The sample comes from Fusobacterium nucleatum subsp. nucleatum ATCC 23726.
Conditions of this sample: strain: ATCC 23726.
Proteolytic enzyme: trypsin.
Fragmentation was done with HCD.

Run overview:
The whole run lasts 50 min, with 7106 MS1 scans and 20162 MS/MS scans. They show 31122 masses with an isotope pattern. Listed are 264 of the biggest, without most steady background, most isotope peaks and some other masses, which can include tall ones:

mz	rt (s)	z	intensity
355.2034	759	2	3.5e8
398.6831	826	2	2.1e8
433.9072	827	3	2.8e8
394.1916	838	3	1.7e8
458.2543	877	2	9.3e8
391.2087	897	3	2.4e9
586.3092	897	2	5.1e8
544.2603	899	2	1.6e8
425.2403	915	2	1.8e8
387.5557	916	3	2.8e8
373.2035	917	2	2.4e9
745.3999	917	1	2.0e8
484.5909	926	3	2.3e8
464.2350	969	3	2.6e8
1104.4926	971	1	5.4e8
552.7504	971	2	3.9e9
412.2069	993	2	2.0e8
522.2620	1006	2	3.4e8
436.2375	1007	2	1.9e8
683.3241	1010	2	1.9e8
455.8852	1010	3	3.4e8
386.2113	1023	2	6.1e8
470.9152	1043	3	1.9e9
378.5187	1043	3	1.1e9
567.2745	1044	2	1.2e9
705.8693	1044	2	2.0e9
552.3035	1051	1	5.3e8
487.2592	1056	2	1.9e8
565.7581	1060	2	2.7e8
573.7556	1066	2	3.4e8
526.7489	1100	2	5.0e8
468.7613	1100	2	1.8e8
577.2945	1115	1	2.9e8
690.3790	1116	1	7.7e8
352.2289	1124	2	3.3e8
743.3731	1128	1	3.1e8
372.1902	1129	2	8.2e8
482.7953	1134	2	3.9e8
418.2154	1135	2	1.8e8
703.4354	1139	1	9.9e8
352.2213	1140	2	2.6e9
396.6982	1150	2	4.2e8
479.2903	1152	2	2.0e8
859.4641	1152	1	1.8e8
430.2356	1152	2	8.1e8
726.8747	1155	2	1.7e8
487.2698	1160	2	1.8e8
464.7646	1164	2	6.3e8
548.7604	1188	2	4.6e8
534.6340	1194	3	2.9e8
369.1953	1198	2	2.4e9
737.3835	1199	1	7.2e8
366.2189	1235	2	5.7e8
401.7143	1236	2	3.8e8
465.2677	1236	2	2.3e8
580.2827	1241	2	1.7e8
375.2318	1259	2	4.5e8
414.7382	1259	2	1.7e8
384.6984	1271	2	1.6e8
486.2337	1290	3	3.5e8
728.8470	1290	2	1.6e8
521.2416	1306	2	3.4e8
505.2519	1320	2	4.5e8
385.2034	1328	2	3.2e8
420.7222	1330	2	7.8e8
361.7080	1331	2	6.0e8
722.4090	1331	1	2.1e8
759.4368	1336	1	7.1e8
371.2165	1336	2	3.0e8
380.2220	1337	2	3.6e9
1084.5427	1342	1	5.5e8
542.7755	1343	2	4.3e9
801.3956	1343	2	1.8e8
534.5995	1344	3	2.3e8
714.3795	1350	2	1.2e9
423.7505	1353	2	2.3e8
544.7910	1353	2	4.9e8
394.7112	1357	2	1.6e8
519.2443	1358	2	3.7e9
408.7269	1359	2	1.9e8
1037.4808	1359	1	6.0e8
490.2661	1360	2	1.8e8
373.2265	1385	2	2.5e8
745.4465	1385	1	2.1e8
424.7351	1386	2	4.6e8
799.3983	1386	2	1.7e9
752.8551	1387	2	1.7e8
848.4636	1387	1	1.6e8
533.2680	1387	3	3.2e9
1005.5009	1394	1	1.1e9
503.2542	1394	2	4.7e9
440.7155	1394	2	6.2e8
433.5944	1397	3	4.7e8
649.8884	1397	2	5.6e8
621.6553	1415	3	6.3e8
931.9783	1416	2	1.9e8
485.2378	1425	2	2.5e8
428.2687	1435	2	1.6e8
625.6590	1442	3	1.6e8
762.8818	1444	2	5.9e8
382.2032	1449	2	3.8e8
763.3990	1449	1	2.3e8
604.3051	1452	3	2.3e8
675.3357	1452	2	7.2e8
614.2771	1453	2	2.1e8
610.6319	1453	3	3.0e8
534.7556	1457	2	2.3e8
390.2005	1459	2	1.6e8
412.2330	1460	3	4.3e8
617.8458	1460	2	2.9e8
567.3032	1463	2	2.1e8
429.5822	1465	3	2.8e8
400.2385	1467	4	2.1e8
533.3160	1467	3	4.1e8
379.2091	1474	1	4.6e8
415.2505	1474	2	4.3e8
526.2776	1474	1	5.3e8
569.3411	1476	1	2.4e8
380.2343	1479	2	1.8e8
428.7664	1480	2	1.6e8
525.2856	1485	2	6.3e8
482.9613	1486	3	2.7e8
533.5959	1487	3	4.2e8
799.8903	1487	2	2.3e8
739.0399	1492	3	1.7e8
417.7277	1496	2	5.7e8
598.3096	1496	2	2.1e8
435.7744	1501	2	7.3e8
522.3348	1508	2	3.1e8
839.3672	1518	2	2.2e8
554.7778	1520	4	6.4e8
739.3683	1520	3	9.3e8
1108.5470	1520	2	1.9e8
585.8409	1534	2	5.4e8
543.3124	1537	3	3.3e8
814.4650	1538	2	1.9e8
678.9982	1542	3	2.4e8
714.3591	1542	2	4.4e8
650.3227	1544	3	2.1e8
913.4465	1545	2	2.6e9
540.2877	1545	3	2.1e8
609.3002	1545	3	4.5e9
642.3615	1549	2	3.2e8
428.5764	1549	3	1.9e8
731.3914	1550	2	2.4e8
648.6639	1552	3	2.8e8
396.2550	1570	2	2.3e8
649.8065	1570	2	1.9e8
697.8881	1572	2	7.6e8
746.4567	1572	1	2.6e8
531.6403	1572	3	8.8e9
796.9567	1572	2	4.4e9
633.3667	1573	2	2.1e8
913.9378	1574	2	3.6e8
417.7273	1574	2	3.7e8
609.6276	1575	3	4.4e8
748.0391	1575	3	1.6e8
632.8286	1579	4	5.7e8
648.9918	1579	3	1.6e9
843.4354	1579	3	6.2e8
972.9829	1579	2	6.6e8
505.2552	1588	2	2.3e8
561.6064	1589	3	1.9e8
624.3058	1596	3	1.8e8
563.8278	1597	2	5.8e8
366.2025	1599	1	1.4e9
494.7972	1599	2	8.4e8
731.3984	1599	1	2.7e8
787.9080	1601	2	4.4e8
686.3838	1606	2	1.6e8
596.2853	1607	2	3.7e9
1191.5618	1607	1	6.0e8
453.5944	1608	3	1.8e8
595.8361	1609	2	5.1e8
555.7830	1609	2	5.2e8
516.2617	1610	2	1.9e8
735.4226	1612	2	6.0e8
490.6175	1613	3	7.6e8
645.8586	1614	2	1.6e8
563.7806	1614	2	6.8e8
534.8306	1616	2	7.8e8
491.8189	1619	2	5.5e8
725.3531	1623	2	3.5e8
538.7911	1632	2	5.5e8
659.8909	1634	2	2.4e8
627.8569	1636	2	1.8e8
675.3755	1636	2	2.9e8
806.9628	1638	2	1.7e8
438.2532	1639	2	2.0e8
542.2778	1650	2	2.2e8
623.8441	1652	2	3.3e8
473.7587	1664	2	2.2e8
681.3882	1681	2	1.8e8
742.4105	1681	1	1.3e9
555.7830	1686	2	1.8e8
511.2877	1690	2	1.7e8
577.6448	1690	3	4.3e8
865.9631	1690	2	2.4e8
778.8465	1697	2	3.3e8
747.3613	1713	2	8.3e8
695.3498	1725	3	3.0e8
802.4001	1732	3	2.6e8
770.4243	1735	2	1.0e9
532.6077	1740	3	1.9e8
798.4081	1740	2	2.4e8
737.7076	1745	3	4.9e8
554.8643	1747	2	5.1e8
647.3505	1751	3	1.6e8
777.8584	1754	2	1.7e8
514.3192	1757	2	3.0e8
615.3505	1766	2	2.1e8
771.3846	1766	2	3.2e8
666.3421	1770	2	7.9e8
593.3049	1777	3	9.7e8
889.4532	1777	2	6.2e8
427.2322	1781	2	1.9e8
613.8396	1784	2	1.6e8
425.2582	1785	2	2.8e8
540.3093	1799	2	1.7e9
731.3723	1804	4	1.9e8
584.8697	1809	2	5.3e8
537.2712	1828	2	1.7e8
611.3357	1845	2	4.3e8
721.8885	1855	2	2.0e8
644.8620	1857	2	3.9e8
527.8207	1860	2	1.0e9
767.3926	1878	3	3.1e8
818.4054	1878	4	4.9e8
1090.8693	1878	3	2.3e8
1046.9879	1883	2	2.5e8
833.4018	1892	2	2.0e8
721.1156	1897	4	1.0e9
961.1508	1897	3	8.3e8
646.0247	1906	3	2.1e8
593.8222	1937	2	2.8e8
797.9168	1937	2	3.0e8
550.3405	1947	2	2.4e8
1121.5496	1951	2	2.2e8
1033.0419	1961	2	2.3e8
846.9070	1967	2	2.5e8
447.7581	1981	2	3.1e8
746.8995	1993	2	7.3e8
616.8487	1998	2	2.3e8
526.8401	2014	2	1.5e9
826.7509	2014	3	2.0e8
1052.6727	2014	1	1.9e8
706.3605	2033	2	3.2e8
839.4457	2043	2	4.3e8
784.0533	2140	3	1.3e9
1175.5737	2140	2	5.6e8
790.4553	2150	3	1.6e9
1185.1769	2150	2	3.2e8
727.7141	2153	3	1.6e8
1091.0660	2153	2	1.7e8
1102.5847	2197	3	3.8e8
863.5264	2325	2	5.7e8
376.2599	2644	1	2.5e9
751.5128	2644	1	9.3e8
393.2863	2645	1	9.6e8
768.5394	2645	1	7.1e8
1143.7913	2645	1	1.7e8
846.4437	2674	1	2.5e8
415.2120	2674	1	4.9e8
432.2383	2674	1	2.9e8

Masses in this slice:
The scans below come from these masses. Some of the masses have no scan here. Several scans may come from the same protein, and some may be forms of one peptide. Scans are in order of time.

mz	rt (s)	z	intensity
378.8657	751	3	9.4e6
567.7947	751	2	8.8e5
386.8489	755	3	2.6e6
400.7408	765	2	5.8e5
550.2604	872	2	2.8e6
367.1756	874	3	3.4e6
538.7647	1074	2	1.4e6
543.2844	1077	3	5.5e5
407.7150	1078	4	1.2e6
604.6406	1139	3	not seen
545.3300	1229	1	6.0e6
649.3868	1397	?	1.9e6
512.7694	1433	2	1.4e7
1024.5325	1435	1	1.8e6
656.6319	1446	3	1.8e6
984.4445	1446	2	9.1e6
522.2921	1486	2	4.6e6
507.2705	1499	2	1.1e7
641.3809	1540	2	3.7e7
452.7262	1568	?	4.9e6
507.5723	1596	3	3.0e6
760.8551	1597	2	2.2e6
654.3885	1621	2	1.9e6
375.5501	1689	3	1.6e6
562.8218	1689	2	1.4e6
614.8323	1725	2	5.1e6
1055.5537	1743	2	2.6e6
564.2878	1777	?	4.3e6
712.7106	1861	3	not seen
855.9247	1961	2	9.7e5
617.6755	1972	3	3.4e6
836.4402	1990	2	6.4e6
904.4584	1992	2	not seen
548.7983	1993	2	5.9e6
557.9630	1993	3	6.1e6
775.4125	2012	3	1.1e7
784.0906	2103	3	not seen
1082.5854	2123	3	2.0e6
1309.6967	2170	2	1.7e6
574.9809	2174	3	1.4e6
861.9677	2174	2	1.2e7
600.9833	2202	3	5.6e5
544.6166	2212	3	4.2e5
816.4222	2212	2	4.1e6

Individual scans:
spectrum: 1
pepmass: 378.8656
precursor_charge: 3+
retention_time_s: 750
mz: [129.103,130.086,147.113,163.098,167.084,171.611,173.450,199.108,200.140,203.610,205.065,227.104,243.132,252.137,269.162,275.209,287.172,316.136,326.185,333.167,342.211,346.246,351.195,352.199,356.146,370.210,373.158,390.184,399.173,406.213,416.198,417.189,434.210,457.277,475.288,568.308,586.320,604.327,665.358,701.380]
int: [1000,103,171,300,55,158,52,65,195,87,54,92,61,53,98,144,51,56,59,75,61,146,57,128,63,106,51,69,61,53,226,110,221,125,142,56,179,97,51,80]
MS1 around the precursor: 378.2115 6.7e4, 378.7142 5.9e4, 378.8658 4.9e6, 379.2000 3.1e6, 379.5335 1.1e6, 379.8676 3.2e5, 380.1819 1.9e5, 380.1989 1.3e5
Proposed peptides:
1. KGM[Oxidation]TPEEAKK	near certain, 99%
Fragment matches:
mz,ion
129.103,y1-H2O
130.086,y1-NH3
147.113,y1
167.084,b3²⁺
269.162,b3-CH4SO
275.209,y2
316.136,b3-NH3
346.246,y3
351.195,y6²⁺
356.146,int. PEE
370.210,b4-CH4SO
406.213,a4
416.198,b4-H2O
434.210,b4
457.277,y4-H2O
475.288,y4
586.320,y5-H2O
604.327,y5
701.380,y6

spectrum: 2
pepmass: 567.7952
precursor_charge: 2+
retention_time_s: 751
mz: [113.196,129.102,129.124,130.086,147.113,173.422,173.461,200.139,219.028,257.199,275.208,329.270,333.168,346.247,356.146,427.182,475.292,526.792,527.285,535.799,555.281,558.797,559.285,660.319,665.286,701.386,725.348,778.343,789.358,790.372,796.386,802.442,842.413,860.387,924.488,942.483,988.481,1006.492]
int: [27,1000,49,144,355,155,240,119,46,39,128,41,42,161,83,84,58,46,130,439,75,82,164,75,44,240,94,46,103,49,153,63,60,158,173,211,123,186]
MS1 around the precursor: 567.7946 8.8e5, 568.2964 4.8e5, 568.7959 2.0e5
Same neutral mass as scan 1, at another charge and at about the same time. Shared peaks include that scan's y1, y2, y3, y4 and y6.
Proposed peptides:
1. KGM[Oxidation]TPEEAKK	near certain, 99%
Fragment matches:
mz,ion
129.102,y1-H2O
130.086,y1-NH3
147.113,y1
257.199,y2-H2O
275.208,y2
346.247,y3
356.146,int. PEE
427.182,int. PEEA
475.292,y4
535.799,parent-CH4SO²⁺
555.281,int. PEEAK
558.797,parent-H2O²⁺
559.285,parent-NH3²⁺
701.386,y6
725.348,b7-CH4SO
789.358,b7
796.386,b8-CH4SO
802.442,y7
860.387,b8
924.488,b9-CH4SO
988.481,b9
1006.492,y9

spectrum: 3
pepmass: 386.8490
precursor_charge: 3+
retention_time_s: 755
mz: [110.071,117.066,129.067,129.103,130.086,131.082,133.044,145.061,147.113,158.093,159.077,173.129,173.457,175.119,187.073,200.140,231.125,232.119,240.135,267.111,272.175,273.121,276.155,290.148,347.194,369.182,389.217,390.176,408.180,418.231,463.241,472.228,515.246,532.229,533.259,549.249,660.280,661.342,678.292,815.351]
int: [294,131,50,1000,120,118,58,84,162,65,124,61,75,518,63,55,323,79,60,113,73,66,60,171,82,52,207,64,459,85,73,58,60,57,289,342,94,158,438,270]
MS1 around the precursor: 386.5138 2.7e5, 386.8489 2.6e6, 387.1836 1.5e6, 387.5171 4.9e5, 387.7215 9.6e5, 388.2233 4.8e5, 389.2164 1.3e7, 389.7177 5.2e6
Proposed peptides:
1. GSAKHEC[Carbamidomethyl]VDR	near certain, 99%
Fragment matches:
mz,ion
110.071,imm(H)
117.066,a2
131.082,int. SA-CO
133.044,imm(C(cam))
145.061,b2
158.093,y1-NH3
159.077,int. SA
175.119,y1
200.140,int. AK
267.111,int. HE
273.121,y2-NH3
290.148,y2
389.217,y3
408.180,y6²⁺
463.241,b5-H2O
472.228,y7²⁺
549.249,y4
660.280,y5-H2O
678.292,y5
815.351,y6

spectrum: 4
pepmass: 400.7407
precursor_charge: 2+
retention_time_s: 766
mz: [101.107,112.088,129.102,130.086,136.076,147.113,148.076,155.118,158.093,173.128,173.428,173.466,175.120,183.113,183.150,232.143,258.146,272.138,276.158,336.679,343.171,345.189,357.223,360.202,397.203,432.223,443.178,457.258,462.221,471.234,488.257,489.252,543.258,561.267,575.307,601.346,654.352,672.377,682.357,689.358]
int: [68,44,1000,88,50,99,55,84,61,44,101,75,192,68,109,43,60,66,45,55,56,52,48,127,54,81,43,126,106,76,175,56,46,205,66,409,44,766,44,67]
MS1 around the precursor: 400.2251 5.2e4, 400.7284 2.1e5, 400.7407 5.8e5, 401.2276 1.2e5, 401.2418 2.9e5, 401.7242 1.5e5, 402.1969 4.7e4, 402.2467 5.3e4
Proposed peptides:
1. KALQANR	near certain, 99%
Fragment matches:
mz,ion
101.107,a1
112.088,imm(R-NH3)
158.093,y1-NH3
175.120,y1
183.113,b2-NH3
272.138,y2-NH3
343.171,y3-NH3
360.202,y3
471.234,y4-NH3
488.257,y4
601.346,y5
672.377,y6

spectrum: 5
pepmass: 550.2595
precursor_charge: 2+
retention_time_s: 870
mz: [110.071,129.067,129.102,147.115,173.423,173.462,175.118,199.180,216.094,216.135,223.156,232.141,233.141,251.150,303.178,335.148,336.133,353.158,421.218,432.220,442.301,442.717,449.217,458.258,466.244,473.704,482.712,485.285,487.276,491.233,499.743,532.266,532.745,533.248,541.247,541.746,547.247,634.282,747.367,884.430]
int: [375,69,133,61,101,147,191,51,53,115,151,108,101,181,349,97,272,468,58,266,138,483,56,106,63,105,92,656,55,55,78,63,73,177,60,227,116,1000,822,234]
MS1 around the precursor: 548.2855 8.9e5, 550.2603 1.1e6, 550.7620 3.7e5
Proposed peptides:
1. TNHLSDEQR	near certain, 99%
Fragment matches:
mz,ion
110.071,imm(H)
175.118,y1
216.094,b2
223.156,int. HL-CO
251.150,int. HL
303.178,y2
335.148,b3-H2O
336.133,b3-NH3
353.158,b3
432.220,y3
442.717,y7²⁺
449.217,b4-NH3
466.244,b4
499.743,y8²⁺
541.247,parent-H2O²⁺
541.746,parent-NH3²⁺
547.247,y4
634.282,y5
747.367,y6
884.430,y7

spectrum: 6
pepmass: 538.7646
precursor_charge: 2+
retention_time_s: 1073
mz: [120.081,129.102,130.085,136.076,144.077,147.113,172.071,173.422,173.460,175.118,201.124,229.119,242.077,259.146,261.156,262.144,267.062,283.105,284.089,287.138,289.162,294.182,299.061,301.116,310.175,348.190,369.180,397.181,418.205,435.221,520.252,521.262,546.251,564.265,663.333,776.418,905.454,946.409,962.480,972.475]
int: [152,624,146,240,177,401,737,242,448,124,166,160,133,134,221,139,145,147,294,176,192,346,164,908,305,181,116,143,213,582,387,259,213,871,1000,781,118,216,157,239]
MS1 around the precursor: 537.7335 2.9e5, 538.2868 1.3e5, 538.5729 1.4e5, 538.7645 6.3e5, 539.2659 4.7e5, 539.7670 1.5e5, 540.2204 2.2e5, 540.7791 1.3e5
Proposed peptides:
1. NGELVESSNK	near certain, 99%
Fragment matches:
mz,ion
129.102,y1-H2O
130.085,y1-NH3
144.077,a2
147.113,y1
172.071,b2
201.124,int. VE-CO
229.119,int. VE
261.156,y2
283.105,b3-H2O
284.089,b3-NH3
301.116,b3
348.190,y3
435.221,y4
546.251,y5-H2O
564.265,y5
663.333,y6
776.418,y7
905.454,y8
962.480,y9

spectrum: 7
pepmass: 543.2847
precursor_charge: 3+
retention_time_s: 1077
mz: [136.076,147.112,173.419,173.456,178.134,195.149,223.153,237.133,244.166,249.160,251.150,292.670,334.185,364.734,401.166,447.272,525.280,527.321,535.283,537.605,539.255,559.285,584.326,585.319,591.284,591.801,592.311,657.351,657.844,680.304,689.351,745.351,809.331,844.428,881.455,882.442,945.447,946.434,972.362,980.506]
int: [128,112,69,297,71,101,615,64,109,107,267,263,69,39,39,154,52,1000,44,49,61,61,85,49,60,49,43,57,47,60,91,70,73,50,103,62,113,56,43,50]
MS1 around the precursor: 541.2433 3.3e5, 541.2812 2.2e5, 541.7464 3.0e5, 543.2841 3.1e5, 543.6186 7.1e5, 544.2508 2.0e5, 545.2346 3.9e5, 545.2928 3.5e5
Proposed peptides:
1. HIPVHVTEQM[Oxidation]VGHK	very likely, 90%
Fragment matches:
mz,ion
147.112,y1
223.153,a2
251.150,b2
292.670,b5²⁺
334.185,int. PVH
447.272,b4
537.605,parent-NH3³⁺
584.326,b5
591.284,y10²⁺
657.351,y12-CH4SO²⁺
689.351,y12²⁺
945.447,y8

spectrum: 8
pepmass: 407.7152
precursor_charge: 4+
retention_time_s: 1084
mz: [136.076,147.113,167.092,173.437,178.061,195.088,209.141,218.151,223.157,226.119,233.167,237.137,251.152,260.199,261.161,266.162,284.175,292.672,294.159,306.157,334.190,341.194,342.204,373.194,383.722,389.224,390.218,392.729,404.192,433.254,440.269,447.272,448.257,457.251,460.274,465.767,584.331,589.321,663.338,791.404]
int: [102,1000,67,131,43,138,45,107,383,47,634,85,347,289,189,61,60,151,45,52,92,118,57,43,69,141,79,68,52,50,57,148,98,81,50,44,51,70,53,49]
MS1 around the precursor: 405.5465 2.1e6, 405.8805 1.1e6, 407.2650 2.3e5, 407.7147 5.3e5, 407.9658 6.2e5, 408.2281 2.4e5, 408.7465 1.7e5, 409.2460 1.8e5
The same neutral mass as scan 7, at another charge and at about the same time. The peaks in common include scan 7's b2, b4, b5, b5²⁺ and y1.
Proposed peptides:
1. HIPVHVTEQM[Oxidation]VGHK	near certain, 99%
Fragment matches:
mz,ion
147.113,y1
167.092,int. GH-CO
195.088,int. GH
209.141,int. VH-CO
223.157,a2
237.137,int. VH
251.152,b2
266.162,y2-H2O
284.175,y2
292.672,b5²⁺
294.159,y5²⁺
334.190,int. PVH
341.194,y3
342.204,b6²⁺
383.722,b7-H2O²⁺
392.729,b7²⁺
440.269,y4
447.272,b4
457.251,b8²⁺
584.331,b5

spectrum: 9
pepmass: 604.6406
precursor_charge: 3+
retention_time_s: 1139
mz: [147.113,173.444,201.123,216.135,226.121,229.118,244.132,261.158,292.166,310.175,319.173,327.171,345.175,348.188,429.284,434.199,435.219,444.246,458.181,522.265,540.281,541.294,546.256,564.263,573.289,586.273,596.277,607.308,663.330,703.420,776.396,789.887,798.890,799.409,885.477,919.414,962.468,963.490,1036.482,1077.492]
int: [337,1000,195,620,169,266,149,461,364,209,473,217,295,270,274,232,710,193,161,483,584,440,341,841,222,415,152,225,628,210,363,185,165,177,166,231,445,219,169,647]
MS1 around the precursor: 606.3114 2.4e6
Compared with scan 6, the neutral mass is about 735.39 Da heavier. Shared peaks include scan 6's y1, y2, y3, y4, y5, y6 and y9. Shifted by that mass: scan 6's b3 to 1036.482 (b9 here).
Proposed peptides:
1. SKEVYKN[Deamidated]GELVESSNK	near certain, 98%
Fragment matches:
mz,ion
147.113,y1
201.123,int. EV-CO
216.135,b2
229.118,int. EV
244.132,y2-NH3
261.158,y2
292.166,int. YK
327.171,b3-H2O
345.175,b3
348.188,y3
435.219,y4
444.246,b4
546.256,y5-H2O
564.263,y5
607.308,b5
663.330,y6
789.887,y14-H2O²⁺
798.890,y14²⁺
962.468,y9
1036.482,b9
1077.492,y10

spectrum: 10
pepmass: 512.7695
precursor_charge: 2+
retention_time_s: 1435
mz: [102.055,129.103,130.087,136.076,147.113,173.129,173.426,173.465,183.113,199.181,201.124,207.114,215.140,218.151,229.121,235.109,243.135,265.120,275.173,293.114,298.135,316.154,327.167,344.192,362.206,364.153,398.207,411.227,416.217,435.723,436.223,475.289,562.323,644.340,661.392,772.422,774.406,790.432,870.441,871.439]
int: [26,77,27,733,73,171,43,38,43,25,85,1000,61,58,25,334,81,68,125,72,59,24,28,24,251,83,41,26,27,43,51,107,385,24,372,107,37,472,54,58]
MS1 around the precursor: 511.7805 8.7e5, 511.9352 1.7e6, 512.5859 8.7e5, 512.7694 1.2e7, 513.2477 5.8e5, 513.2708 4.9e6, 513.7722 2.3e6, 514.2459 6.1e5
Proposed peptides:
1. AYEVSLSGAK	near certain, 99%
Fragment matches:
mz,ion
102.055,imm(E)
129.103,y1-H2O
130.087,y1-NH3
136.076,imm(Y)
147.113,y1
201.124,y2-NH3
207.114,a2
218.151,y2
229.121,int. EV
235.109,b2
265.120,int. YE-CO
275.173,y3
293.114,int. YE
316.154,int. EVS
344.192,y4-H2O
362.206,y4
364.153,b3
475.289,y5
562.323,y6
661.392,y7
772.422,y8-H2O
790.432,y8

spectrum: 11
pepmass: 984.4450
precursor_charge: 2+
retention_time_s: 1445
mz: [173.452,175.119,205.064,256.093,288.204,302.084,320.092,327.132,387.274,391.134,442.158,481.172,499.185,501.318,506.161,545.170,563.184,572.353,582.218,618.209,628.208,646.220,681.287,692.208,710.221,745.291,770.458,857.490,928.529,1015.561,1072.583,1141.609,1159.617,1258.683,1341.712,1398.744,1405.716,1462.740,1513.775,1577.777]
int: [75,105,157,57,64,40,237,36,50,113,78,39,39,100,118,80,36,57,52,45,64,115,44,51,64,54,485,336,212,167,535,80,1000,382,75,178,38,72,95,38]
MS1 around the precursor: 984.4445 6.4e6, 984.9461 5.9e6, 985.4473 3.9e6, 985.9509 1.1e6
Proposed peptides:
1. M[Oxidation]GDADGM[Oxidation]VSGSASPTANVLR	near certain, 99%
Fragment matches:
mz,ion
175.119,y1
205.064,b2
256.093,b3-CH4SO
288.204,y2
302.084,b3-H2O
320.092,b3
327.132,b4-CH4SO
387.274,y3
391.134,b4
442.158,b5-CH4SO
499.185,b6-CH4SO
501.318,y4
506.161,b5
545.170,b6-H2O
563.184,b6
572.353,y5
646.220,b7-CH4SO
692.208,b7-H2O
710.221,b7
745.291,b8-CH4SO
770.458,y7
857.490,y8
928.529,y9
1015.561,y10
1072.583,y11
1141.609,y12-H2O
1159.617,y12
1258.683,y13
1398.744,y15-CH4SO
1405.716,y14
1462.740,y15
1513.775,y16-CH4SO
1577.777,y16

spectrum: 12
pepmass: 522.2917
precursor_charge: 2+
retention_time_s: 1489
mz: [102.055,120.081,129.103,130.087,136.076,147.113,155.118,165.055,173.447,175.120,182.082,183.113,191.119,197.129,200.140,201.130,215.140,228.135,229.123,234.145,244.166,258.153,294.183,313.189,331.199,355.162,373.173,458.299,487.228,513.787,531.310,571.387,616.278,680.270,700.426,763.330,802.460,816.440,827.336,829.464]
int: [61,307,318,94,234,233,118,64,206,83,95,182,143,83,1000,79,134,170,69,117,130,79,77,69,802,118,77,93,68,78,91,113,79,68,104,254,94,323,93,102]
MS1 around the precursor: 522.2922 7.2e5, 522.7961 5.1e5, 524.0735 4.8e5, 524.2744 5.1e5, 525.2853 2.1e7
Proposed peptides:
1. NIGEVSIPSK	near certain, 99%
Fragment matches:
mz,ion
102.055,imm(E)
129.103,y1-H2O
130.087,y1-NH3
147.113,y1
200.140,a2
228.135,b2
234.145,y2
313.189,y3-H2O
331.199,y3
373.173,int. GEVS
531.310,y5

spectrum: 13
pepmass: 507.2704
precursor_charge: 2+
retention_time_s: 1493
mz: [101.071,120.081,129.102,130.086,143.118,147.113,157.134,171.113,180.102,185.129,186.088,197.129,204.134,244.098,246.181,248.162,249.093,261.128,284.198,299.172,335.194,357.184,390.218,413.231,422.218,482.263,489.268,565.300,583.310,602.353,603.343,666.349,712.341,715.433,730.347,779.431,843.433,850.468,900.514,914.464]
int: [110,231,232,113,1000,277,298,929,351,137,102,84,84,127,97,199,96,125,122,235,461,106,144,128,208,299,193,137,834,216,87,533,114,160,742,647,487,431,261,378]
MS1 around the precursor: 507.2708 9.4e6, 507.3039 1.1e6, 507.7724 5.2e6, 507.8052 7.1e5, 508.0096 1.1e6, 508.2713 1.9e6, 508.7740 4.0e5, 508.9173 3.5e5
Proposed peptides:
1. VALM[Oxidation]TFSTK	near certain, 99%
Fragment matches:
mz,ion
120.081,imm(F)
129.102,y1-H2O
130.086,y1-NH3
143.118,a2
147.113,y1
157.134,int. AL-CO
171.113,b2
185.129,int. AL
248.162,y2
249.093,int. M[Oxidation]T
261.128,int. LM[Oxidation]
284.198,b3
335.194,y3
390.218,y7-CH4SO²⁺
422.218,y7²⁺
482.263,y4
565.300,y5-H2O
583.310,y5
666.349,y6-CH4SO
712.341,y6-H2O
730.347,y6
779.431,y7-CH4SO
843.433,y7
850.468,y8-CH4SO
914.464,y8
Probable co-eluting peptide: IGQIINEVK (2+), giving y2 246.181, b3 299.172, y4 489.268, y5 602.353, y6 715.433, y8 900.514

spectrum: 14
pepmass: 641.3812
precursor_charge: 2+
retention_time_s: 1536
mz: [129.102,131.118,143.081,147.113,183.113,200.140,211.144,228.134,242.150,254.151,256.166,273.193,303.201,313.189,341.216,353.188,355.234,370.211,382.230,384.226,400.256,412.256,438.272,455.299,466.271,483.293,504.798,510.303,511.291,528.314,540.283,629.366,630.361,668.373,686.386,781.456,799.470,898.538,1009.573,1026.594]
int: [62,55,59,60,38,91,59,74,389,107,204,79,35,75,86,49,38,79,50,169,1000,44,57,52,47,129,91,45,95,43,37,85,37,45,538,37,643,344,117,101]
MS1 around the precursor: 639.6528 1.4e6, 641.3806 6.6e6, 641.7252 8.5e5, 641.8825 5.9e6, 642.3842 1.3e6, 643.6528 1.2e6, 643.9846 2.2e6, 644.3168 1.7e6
Proposed peptides:
1. AAIQVIGTQPGVK	near certain, 99%
Fragment matches:
mz,ion
129.102,y1-H2O
143.081,b2
147.113,y1
200.140,int. QV-CO
228.134,int. QV
242.150,int. IQ
254.151,int. PGV
256.166,b3
303.201,y3
313.189,int. AIQ
341.216,int. IQV
384.226,b4
400.256,y4
412.256,int. AIQV
455.299,a5
466.271,b5-NH3
483.293,b5
504.798,y10-H2O²⁺
511.291,y5-NH3
528.314,y5
629.366,y6
668.373,y7-H2O
686.386,y7
781.456,y8-H2O
799.470,y8
898.538,y9
1009.573,y10-NH3
1026.594,y10

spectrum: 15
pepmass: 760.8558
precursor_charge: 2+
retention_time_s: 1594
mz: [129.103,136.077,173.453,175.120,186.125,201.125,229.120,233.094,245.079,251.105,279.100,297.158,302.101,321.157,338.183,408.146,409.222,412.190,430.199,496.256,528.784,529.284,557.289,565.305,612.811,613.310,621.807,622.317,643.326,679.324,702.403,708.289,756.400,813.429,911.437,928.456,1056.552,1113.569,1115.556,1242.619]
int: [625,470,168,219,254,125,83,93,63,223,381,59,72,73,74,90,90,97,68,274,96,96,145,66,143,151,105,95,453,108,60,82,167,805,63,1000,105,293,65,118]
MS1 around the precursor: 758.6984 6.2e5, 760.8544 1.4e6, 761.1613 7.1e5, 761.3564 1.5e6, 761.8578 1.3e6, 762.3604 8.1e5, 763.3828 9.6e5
Proposed peptides:
1. YDEGKDGLFSAYR	near certain, 99%
Fragment matches:
mz,ion
136.077,imm(Y)
175.120,y1
186.125,int. GK
245.079,int. DE
251.105,a2
279.100,b2
302.101,int. DEG
321.157,y2-NH3
338.183,y2
408.146,b3
409.222,y3
430.199,int. DEGK
496.256,y4
528.784,y9²⁺
529.284,y9²⁺ 13C
557.289,y10²⁺
612.811,y11-H2O²⁺
613.310,y11-NH3²⁺
621.807,y11²⁺
643.326,y5
679.324,y12²⁺
708.289,b6
756.400,y6
813.429,y7
911.437,y8-NH3
928.456,y8
1056.552,y9
1113.569,y10
1242.619,y11

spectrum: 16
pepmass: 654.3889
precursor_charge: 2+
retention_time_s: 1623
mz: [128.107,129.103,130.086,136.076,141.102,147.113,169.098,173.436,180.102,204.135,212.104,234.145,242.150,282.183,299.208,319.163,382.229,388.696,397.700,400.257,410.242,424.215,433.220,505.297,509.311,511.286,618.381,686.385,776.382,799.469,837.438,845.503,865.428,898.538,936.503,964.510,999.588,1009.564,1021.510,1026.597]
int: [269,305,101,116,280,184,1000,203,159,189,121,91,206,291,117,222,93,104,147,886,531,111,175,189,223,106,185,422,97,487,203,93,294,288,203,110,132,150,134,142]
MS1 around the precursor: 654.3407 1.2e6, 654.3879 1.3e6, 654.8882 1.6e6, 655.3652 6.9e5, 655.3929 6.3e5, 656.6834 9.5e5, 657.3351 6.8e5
Relative to scan 14, this peptide measures about 26.02 Da heavier. Recurring here: scan 14's y1, y4, y7, y8, y9 and y10. Moved by the same mass: that scan's b2 to 169.098, b3 to 282.183, b4 to 410.242, b5 to 509.311.
Proposed peptides:
1. [Delta:H(2)C(2)]-AAIQVIGTQPGVK	very likely, 90%
Fragment matches:
mz,ion
129.103,y1-H2O
130.086,y1-NH3
141.102,a2
147.113,y1
169.098,b2
242.150,int. IQ
282.183,b3
400.257,y4
410.242,b4
509.311,b5
511.286,y5-NH3
686.385,y7
799.469,y8
898.538,y9
1009.564,y10-NH3
1026.597,y10

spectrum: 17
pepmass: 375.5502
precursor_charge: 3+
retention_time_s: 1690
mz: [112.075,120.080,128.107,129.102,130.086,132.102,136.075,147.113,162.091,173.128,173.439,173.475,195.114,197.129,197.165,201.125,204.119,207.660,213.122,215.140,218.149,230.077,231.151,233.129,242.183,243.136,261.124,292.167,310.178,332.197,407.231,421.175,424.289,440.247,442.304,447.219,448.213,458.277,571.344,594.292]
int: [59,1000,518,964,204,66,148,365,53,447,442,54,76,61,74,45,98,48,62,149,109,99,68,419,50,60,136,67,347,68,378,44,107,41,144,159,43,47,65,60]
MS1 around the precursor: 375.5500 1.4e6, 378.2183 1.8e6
Proposed peptides:
1. SLKIEFPYK	very likely, 90%
Fragment matches:
mz,ion
120.080,imm(F)
129.102,y1-H2O
130.086,y1-NH3
136.075,imm(Y)
147.113,y1
173.128,a2
201.125,b2
204.119,y3²⁺
215.140,int. IE-CO
233.129,int. PY-CO
243.136,int. IE
261.124,int. PY
292.167,y2-H2O
310.178,y2
407.231,y3
442.304,b4
571.344,b5

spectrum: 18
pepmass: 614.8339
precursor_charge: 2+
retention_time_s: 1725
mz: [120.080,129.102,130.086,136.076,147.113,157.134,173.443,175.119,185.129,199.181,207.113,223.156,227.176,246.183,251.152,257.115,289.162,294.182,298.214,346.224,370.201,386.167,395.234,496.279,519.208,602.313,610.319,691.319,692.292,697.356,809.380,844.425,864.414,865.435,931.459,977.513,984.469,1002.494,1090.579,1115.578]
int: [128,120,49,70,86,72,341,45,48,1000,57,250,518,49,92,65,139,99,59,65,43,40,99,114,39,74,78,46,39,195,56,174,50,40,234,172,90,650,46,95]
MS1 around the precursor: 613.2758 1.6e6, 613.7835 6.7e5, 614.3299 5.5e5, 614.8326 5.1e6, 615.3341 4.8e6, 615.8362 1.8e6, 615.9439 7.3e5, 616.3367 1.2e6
Proposed peptides:
1. ILASFSNTTFK	near certain, 99%
Fragment matches:
mz,ion
120.080,imm(F)
129.102,y1-H2O
130.086,y1-NH3
147.113,y1
157.134,int. LA-CO
185.129,int. LA
199.181,a2
227.176,b2
294.182,y2
298.214,b3
395.234,y3
496.279,y4
610.319,y5
697.356,y6
844.425,y7
931.459,y8
1002.494,y9
1115.578,y10

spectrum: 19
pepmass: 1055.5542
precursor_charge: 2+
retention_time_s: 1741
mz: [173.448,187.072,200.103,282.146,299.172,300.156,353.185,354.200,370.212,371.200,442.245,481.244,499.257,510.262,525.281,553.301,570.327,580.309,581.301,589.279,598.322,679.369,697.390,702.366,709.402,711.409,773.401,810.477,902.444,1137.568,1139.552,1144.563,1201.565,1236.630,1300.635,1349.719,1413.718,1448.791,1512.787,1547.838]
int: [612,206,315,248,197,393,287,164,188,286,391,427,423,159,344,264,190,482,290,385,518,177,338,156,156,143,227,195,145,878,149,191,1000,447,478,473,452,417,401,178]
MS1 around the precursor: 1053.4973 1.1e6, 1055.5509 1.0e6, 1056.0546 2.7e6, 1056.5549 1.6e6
Proposed peptides:
1. EGLAQVVLVGNQEAIM[Oxidation]HSAK	near certain, 99%
Fragment matches:
mz,ion
187.072,b2
200.103,int. AQ
282.146,b3-H2O
299.172,int. AQV
300.156,b3
353.185,b4-H2O
370.212,int. GLAQ
442.245,y4
481.244,b5-H2O
499.257,b5
525.281,y5-CH4SO
570.327,a6
580.309,b6-H2O
581.301,b6-NH3
589.279,y5
598.322,b6
697.390,b7
702.366,y6
709.402,y7-CH4SO
773.401,y7
810.477,b8
902.444,y8
1137.568,y11-CH4SO
1201.565,y11
1236.630,y12-CH4SO
1300.635,y12
1349.719,y13-CH4SO
1413.718,y13
1448.791,y14-CH4SO
1512.787,y14

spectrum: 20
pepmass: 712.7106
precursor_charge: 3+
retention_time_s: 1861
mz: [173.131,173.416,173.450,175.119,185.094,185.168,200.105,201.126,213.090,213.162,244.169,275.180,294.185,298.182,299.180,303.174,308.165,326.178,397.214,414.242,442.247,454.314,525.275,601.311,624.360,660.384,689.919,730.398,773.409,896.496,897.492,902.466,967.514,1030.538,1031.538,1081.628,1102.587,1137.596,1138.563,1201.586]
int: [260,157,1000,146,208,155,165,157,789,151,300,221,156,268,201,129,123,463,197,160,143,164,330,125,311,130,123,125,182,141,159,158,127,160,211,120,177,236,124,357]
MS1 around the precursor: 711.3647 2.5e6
Proposed peptides:
1. [Delta:H(2)C(2)]-EGLAQVVLVGNQEAIM[Oxidation]HSAK	toss-up, 40%
Fragment matches:
mz,ion
185.094,a2
201.126,y2-NH3
213.090,b2
298.182,a3
308.165,b3-H2O
326.178,b3
397.214,b4
442.247,y4
525.275,b5
773.409,y7
1201.586,y11

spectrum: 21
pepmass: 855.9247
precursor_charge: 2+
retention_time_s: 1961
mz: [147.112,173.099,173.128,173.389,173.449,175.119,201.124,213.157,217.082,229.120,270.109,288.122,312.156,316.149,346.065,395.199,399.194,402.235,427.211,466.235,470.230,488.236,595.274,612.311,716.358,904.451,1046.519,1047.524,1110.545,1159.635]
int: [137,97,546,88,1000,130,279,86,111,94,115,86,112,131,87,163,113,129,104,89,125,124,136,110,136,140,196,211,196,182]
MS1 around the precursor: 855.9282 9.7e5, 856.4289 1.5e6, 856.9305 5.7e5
Proposed peptides:
1. SIDTALSDSLIEATM[Oxidation]K	near certain, 99%
Fragment matches:
mz,ion
147.112,y1
173.128,a2
201.124,b2
217.082,int. DT
229.120,int. ID
316.149,b3
395.199,y3
399.194,b4-H2O
402.235,y4-CH4SO
466.235,y4
470.230,b5-H2O
488.236,b5
595.274,y5
612.311,y11²⁺
1110.545,y10

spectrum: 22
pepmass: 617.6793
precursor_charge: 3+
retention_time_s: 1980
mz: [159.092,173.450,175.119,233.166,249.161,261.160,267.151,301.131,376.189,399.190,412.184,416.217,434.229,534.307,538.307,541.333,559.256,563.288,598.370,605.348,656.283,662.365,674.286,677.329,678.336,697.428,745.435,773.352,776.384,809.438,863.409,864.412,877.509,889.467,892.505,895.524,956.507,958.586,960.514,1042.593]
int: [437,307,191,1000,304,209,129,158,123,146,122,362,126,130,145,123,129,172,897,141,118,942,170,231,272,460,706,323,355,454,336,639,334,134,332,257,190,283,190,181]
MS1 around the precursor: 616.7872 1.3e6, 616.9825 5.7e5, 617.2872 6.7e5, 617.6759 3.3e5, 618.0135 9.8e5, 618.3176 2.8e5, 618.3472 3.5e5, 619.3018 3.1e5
Proposed peptides:
1. KILLNDPTFFGAM[Oxidation]LVR	very likely, 90%
Fragment matches:
mz,ion
175.119,y1
534.307,y4
598.370,y6-CH4SO
605.348,y5
662.365,y6
697.428,b6
745.435,y7-CH4SO
809.438,y7
877.509,b8-H2O
892.505,y8-CH4SO
895.524,b8
956.507,y8
1042.593,b9

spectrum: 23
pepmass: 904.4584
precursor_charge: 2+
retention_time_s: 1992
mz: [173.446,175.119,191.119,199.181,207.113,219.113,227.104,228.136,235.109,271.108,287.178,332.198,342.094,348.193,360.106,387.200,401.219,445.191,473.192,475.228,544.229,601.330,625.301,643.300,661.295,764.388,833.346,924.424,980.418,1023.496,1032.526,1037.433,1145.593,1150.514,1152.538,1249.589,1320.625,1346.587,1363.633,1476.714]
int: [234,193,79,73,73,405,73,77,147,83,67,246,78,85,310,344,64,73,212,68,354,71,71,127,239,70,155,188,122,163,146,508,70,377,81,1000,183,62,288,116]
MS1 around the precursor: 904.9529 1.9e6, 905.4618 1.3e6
Proposed peptides:
1. FAILNPEVC[Carbamidomethyl]YTIPDR	near certain, 99%
Fragment matches:
mz,ion
175.119,y1
191.119,a2
219.113,b2
227.104,int. PE
228.136,int. LN
332.198,b3
387.200,y3
601.330,y5
625.301,y10²⁺
764.388,y6
924.424,y7
1023.496,y8
1152.538,y9
1249.589,y10
1363.633,y11
1476.714,y12

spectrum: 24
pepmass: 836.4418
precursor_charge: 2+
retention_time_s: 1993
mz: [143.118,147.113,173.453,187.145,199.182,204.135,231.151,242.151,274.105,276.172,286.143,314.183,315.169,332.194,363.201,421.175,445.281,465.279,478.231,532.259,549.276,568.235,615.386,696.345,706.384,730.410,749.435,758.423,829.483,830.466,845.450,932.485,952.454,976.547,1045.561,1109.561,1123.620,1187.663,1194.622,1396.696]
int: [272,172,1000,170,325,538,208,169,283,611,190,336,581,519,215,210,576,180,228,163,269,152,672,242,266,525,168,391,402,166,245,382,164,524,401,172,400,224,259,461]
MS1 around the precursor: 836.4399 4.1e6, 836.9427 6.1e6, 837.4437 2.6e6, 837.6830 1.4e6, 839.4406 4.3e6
Proposed peptides:
1. FKSDAFFVDGLLQGK	near certain, 99%
Fragment matches:
mz,ion
147.113,y1
204.135,y2
242.151,int. LQ
274.105,int. SDA
276.172,b2
286.143,int. DGL
314.183,y3-H2O
315.169,y3-NH3
332.194,y3
363.201,b3
421.175,int. SDAF
445.281,y4
478.231,b4
549.276,b5
615.386,y6
696.345,b6
730.410,y7
829.483,y8
976.547,y9
1123.620,y10
1396.696,y13

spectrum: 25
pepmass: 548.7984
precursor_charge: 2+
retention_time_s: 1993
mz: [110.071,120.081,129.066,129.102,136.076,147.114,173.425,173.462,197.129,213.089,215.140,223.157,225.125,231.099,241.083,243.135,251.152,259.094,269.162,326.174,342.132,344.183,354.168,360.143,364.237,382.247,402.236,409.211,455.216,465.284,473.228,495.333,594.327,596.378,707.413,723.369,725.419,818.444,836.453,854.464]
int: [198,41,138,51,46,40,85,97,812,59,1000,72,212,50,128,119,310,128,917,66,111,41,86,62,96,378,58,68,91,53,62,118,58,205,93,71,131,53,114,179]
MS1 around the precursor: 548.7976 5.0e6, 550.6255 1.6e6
Proposed peptides:
1. EIEETILHL	near certain, 99%
Fragment matches:
mz,ion
110.071,imm(H)
213.089,int. ET-H2O
215.140,a2
225.125,b2-H2O
231.099,int. ET
241.083,int. EE-H2O
243.135,b2
251.152,y2-H2O
259.094,int. EE
269.162,y2
342.132,int. EET-H2O
344.183,a3
354.168,b3-H2O
360.143,int. EET
364.237,y3-H2O
382.247,y3
465.284,int. TILH
473.228,int. IEET
495.333,y4
596.378,y5
707.413,y6-H2O
725.419,y6
836.453,y7-H2O
854.464,y7

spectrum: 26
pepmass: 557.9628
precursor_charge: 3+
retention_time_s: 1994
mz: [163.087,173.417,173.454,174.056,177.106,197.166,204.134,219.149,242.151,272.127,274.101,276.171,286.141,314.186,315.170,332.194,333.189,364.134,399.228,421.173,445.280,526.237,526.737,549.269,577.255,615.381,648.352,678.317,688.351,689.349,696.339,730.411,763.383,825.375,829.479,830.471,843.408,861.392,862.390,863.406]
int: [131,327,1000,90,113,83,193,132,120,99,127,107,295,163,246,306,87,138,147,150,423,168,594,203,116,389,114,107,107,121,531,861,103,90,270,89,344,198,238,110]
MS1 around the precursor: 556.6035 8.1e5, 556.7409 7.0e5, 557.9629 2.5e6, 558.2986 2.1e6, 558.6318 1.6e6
Same neutral mass as scan 24, at another charge and at about the same time. Shared peaks include that scan's b5, b6, y2, y3, y4, y6, y7 and y8.
Proposed peptides:
1. FKSDAFFVDGLLQGK	near certain, 99%
Fragment matches:
mz,ion
204.134,y2
242.151,int. LQ
272.127,int. VDG
276.171,b2
286.141,int. DGL
315.170,y3-NH3
332.194,y3
421.173,int. SDAF
445.280,y4
549.269,b5
615.381,y6
678.317,b6-H2O
696.339,b6
730.411,y7
763.383,b14²⁺
829.479,y8
843.408,b7

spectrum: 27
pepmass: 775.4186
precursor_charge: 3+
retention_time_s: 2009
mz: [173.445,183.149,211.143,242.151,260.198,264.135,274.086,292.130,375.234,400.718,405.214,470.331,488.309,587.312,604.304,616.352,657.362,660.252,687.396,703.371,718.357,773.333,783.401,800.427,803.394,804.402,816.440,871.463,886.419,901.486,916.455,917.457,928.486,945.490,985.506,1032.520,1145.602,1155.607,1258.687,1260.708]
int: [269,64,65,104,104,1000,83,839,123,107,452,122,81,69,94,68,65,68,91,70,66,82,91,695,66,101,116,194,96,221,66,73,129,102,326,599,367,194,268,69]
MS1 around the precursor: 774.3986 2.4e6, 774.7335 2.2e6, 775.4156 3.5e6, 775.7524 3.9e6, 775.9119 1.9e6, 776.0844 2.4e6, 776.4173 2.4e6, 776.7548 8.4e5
Proposed peptides:
1. LAGANAYGPIIQGLNAPVNDLSR	very likely, 90%
Fragment matches:
mz,ion
242.151,b3
292.130,int. AYG
375.234,y3
400.718,y7²⁺
604.304,y5
703.371,y6
718.357,b8
783.401,y7-NH3
800.427,y7
871.463,y8
928.486,b10
985.506,y9
1155.607,y11

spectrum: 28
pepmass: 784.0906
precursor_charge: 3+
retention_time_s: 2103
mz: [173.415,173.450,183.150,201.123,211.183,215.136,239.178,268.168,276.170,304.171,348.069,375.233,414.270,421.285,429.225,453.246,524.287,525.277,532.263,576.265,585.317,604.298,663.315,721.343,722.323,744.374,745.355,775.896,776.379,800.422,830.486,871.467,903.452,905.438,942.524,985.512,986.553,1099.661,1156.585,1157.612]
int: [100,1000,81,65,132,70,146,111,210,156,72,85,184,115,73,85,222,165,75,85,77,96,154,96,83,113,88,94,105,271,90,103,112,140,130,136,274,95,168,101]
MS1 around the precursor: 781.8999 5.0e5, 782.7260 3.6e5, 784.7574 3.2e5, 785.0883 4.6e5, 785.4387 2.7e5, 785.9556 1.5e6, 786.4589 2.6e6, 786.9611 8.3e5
Proposed peptides:
1. [Delta:H(2)C(2)]-LAGANAYGPIIQGLNAPVNDLSR	toss-up, 40%
Fragment matches:
mz,ion
183.150,a2
268.168,b3
375.233,y3
453.246,b5
524.287,b6
604.298,y5
744.374,b8
800.422,y7
871.467,y8
985.512,y9

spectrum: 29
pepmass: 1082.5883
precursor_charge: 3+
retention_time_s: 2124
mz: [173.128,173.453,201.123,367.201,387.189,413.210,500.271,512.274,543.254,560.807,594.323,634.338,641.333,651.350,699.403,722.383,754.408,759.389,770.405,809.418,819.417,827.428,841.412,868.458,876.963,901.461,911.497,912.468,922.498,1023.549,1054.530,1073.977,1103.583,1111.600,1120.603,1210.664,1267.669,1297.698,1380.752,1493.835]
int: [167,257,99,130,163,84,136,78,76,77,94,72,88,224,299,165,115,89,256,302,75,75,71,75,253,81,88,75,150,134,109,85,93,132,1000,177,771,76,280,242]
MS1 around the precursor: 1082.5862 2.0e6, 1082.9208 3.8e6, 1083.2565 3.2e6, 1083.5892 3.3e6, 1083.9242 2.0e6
Proposed peptides:
1. SIGEIKAPLSDVSGNANVLIFPTLSAGNIGYK	near certain, 99%
Fragment matches:
mz,ion
173.128,a2
201.123,b2
367.201,y3
387.189,b4
500.271,b5
512.274,y10²⁺
560.807,y11²⁺
594.323,y5
634.338,y12²⁺
651.350,y6
699.403,b7
722.383,y7
770.405,b16²⁺
809.418,y8
827.428,b17²⁺
868.458,b18-NH3²⁺
876.963,b18²⁺
922.498,y9
1023.549,y10
1103.583,y11-NH3
1111.600,b11
1120.603,y11
1210.664,b12
1267.669,y12
1297.698,b13
1380.752,y13
1493.835,y14

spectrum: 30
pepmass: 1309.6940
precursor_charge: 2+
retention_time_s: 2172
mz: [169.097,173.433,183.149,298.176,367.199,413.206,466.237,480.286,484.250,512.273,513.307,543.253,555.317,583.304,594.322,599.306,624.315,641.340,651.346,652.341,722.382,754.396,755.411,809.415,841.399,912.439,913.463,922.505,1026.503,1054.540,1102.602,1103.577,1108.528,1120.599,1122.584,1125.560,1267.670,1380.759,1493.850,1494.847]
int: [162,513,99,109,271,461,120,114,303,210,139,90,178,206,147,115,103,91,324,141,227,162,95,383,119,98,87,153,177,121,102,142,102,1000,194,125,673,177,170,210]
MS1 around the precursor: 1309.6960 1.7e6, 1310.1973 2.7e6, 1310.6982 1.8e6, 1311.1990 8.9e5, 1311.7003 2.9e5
Relative to scan 29, this peptide measures about 627.37 Da lighter. Recurring here: scan 29's y6, y7, y8, y9, y11, y12, y13 and y14. Moved by the same mass: scan 29's b12 to 583.304 (b6 here).
Proposed peptides:
1. APLSDVSGNANVLIFPTLSAGNIGYK	near certain, 99%
Fragment matches:
mz,ion
169.097,b2
298.176,int. PLS
367.199,y3
413.206,int. PLSD
466.237,b5-H2O
480.286,y4
512.273,int. PLSDV
555.317,a6
583.304,b6
594.322,y5
599.306,int. PLSDVS
651.346,y6
652.341,b7-H2O
722.382,y7
809.415,y8
841.399,b9
912.439,b10
922.505,y9
1026.503,b11
1102.602,y11-H2O
1103.577,y11-NH3
1108.528,b12-NH3
1120.599,y11
1125.560,b12
1267.670,y12
1380.759,y13
1493.850,y14
1494.847,y14 13C

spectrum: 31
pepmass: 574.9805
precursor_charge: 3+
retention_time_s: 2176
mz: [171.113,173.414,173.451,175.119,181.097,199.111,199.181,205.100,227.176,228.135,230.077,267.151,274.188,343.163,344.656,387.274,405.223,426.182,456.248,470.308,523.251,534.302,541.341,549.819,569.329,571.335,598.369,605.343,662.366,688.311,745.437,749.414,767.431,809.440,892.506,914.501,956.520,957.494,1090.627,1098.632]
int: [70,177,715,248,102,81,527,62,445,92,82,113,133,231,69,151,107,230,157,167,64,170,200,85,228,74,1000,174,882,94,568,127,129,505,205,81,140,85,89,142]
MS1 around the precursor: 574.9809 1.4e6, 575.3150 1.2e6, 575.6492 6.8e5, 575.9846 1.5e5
Compared with scan 22, this peptide measures about 128.10 Da lighter. Recurring here: that scan's y1, y4, y5, y6, y7 and y8. Shifted by that mass: that scan's b6 to 569.329 (b5 here), b8 to 767.431 (b7 here), b9 to 914.501 (b8 here).
Proposed peptides:
1. ILLNDPTFFGAM[Oxidation]LVR	near certain, 99%
Fragment matches:
mz,ion
175.119,y1
199.181,a2
227.176,b2
228.135,int. LN
230.077,int. ND
274.188,y2
343.163,int. LND
387.274,y3
405.223,y7²⁺
456.248,int. LLND
470.308,y4-CH4SO
534.302,y4
569.329,b5
598.369,y6-CH4SO
605.343,y5
662.366,y6
745.437,y7-CH4SO
749.414,b7-H2O
767.431,b7
809.440,y7
892.506,y8-CH4SO
914.501,b8
956.520,y8

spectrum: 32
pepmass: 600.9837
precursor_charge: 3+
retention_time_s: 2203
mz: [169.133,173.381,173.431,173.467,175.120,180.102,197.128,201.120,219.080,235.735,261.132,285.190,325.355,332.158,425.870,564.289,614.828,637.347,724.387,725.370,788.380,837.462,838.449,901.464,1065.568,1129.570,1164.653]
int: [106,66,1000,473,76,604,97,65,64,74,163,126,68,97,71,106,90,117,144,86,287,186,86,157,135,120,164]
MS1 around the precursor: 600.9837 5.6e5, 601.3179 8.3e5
Proposed peptides:
1. LM[Oxidation]AAGIVDILSHLM[Oxidation]ER	near certain, 99%
Fragment matches:
mz,ion
175.120,y1
197.128,b2-CH4SO
261.132,b2
564.289,y4
614.828,y10²⁺
637.347,y5-CH4SO
788.380,y6
837.462,y7-CH4SO
901.464,y7
1129.570,y9
1164.653,y10-CH4SO

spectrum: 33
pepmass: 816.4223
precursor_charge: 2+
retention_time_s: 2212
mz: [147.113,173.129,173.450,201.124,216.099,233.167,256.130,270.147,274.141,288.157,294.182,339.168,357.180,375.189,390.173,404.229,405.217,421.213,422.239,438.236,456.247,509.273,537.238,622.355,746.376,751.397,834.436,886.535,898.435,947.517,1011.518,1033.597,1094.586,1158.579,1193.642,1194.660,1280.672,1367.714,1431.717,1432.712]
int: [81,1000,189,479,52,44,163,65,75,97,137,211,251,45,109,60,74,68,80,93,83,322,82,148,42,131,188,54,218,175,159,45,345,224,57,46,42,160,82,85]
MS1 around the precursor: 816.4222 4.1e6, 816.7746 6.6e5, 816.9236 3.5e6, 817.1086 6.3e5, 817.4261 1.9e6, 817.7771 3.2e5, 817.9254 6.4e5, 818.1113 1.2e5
Proposed peptides:
1. TVSSVFIM[Oxidation]ELSQFK	near certain, 99%
Fragment matches:
mz,ion
147.113,y1
173.129,a2
201.124,b2
216.099,int. SQ
256.130,int. VSS-H2O
270.147,b3-H2O
274.141,int. VSS
288.157,b3
294.182,y2
357.180,b4-H2O
375.189,b4
390.173,int. IM[Oxidation]E
404.229,y3-H2O
405.217,y3-NH3
422.239,y3
456.247,b5-H2O
509.273,y4
537.238,int. FIM[Oxidation]E
622.355,y5
751.397,y6
834.436,y7-CH4SO
898.435,y7
947.517,y8-CH4SO
1011.518,y8
1094.586,y9-CH4SO
1158.579,y9
1367.714,y12-CH4SO
1431.717,y12
1432.712,y12 13C

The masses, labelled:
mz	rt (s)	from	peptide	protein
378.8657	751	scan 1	KGM[Oxidation]TPEEAKK	pta
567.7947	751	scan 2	KGM[Oxidation]TPEEAKK	pta
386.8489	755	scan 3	GSAKHEC[Carbamidomethyl]VDR	pta
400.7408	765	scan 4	KALQANR	pta
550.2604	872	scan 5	TNHLSDEQR	MORN repeat protein (D5RBK3)
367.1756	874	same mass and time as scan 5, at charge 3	TNHLSDEQR	MORN repeat protein (D5RBK3)
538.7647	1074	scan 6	NGELVESSNK	MORN repeat protein (D5RBK3)
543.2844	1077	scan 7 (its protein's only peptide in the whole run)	HIPVHVTEQM[Oxidation]VGHK	rpsS (rests on one peptide)
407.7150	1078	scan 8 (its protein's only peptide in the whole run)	HIPVHVTEQM[Oxidation]VGHK	rpsS (rests on one peptide)
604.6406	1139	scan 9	SKEVYKN[Deamidated]GELVESSNK	MORN repeat protein (D5RBK3)
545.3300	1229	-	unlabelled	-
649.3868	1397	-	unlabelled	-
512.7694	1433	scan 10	AYEVSLSGAK	pta
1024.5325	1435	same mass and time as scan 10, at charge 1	AYEVSLSGAK	pta
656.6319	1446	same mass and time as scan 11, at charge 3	M[Oxidation]GDADGM[Oxidation]VSGSASPTANVLR	pta
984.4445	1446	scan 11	M[Oxidation]GDADGM[Oxidation]VSGSASPTANVLR	pta
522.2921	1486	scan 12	NIGEVSIPSK	MORN repeat protein (D5RBK3)
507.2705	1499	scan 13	VALM[Oxidation]TFSTK	pta
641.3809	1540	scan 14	AAIQVIGTQPGVK	pta
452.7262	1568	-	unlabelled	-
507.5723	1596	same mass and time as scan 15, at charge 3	YDEGKDGLFSAYR	MORN repeat protein (D5RBK3)
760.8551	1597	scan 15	YDEGKDGLFSAYR	MORN repeat protein (D5RBK3)
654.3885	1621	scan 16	[Delta:H(2)C(2)]-AAIQVIGTQPGVK	pta
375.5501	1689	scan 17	SLKIEFPYK	MORN repeat protein (D5RBK3)
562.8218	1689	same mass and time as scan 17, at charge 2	SLKIEFPYK	MORN repeat protein (D5RBK3)
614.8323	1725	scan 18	ILASFSNTTFK	MORN repeat protein (D5RBK3)
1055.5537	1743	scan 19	EGLAQVVLVGNQEAIM[Oxidation]HSAK	pta
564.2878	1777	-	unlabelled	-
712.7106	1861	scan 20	[Delta:H(2)C(2)]-EGLAQVVLVGNQEAIM[Oxidation]HSAK (only a guess)	pta, if the peptide is right
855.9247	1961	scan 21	SIDTALSDSLIEATM[Oxidation]K	bdhA
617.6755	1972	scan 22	KILLNDPTFFGAM[Oxidation]LVR	pta
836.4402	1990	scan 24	FKSDAFFVDGLLQGK	MORN repeat protein (D5RBK3)
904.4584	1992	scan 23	FAILNPEVC[Carbamidomethyl]YTIPDR	bdhA
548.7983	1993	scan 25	EIEETILHL	MORN repeat protein (D5RBK3)
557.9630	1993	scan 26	FKSDAFFVDGLLQGK	MORN repeat protein (D5RBK3)
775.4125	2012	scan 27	LAGANAYGPIIQGLNAPVNDLSR	pta
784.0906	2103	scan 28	[Delta:H(2)C(2)]-LAGANAYGPIIQGLNAPVNDLSR (only a guess)	pta, if the peptide is right
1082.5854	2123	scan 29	SIGEIKAPLSDVSGNANVLIFPTLSAGNIGYK	pta
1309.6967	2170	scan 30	APLSDVSGNANVLIFPTLSAGNIGYK	pta
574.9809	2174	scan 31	ILLNDPTFFGAM[Oxidation]LVR	pta
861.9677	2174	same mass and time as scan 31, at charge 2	ILLNDPTFFGAM[Oxidation]LVR	pta
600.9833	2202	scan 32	LM[Oxidation]AAGIVDILSHLM[Oxidation]ER	bdhA
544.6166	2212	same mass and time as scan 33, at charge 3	TVSSVFIM[Oxidation]ELSQFK	pta
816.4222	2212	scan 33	TVSSVFIM[Oxidation]ELSQFK	pta

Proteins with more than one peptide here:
- Scans 1, 2, 3, 4, 10, 11, 13, 14, 16, 19, 22, 27, 29, 30, 31 and 33: 14 peptides of Phosphate acetyltransferase (pta, D5RD20). These scans cover residues 10-16, 38-67, 91-162, 206-224, 254-285 and 290-312 of its 334 residues. Scans 20 and 28 may belong here too.
- Scans 5, 6, 9, 12, 15, 17, 18, 24, 25 and 26: 9 peptides of MORN repeat protein (HMPREF0397_0588, D5RBK3). These scans cover residues 61-69, 86-100, 184-209, 248-256, 266-278, 328-338 and 343-351 of its 351 residues.
- Scans 21, 23 and 32: 3 peptides of Alcohol dehydrogenase, iron-dependent (bdhA, D5RDA9). These scans cover residues 177-207 and 212-227 of its 385 residues.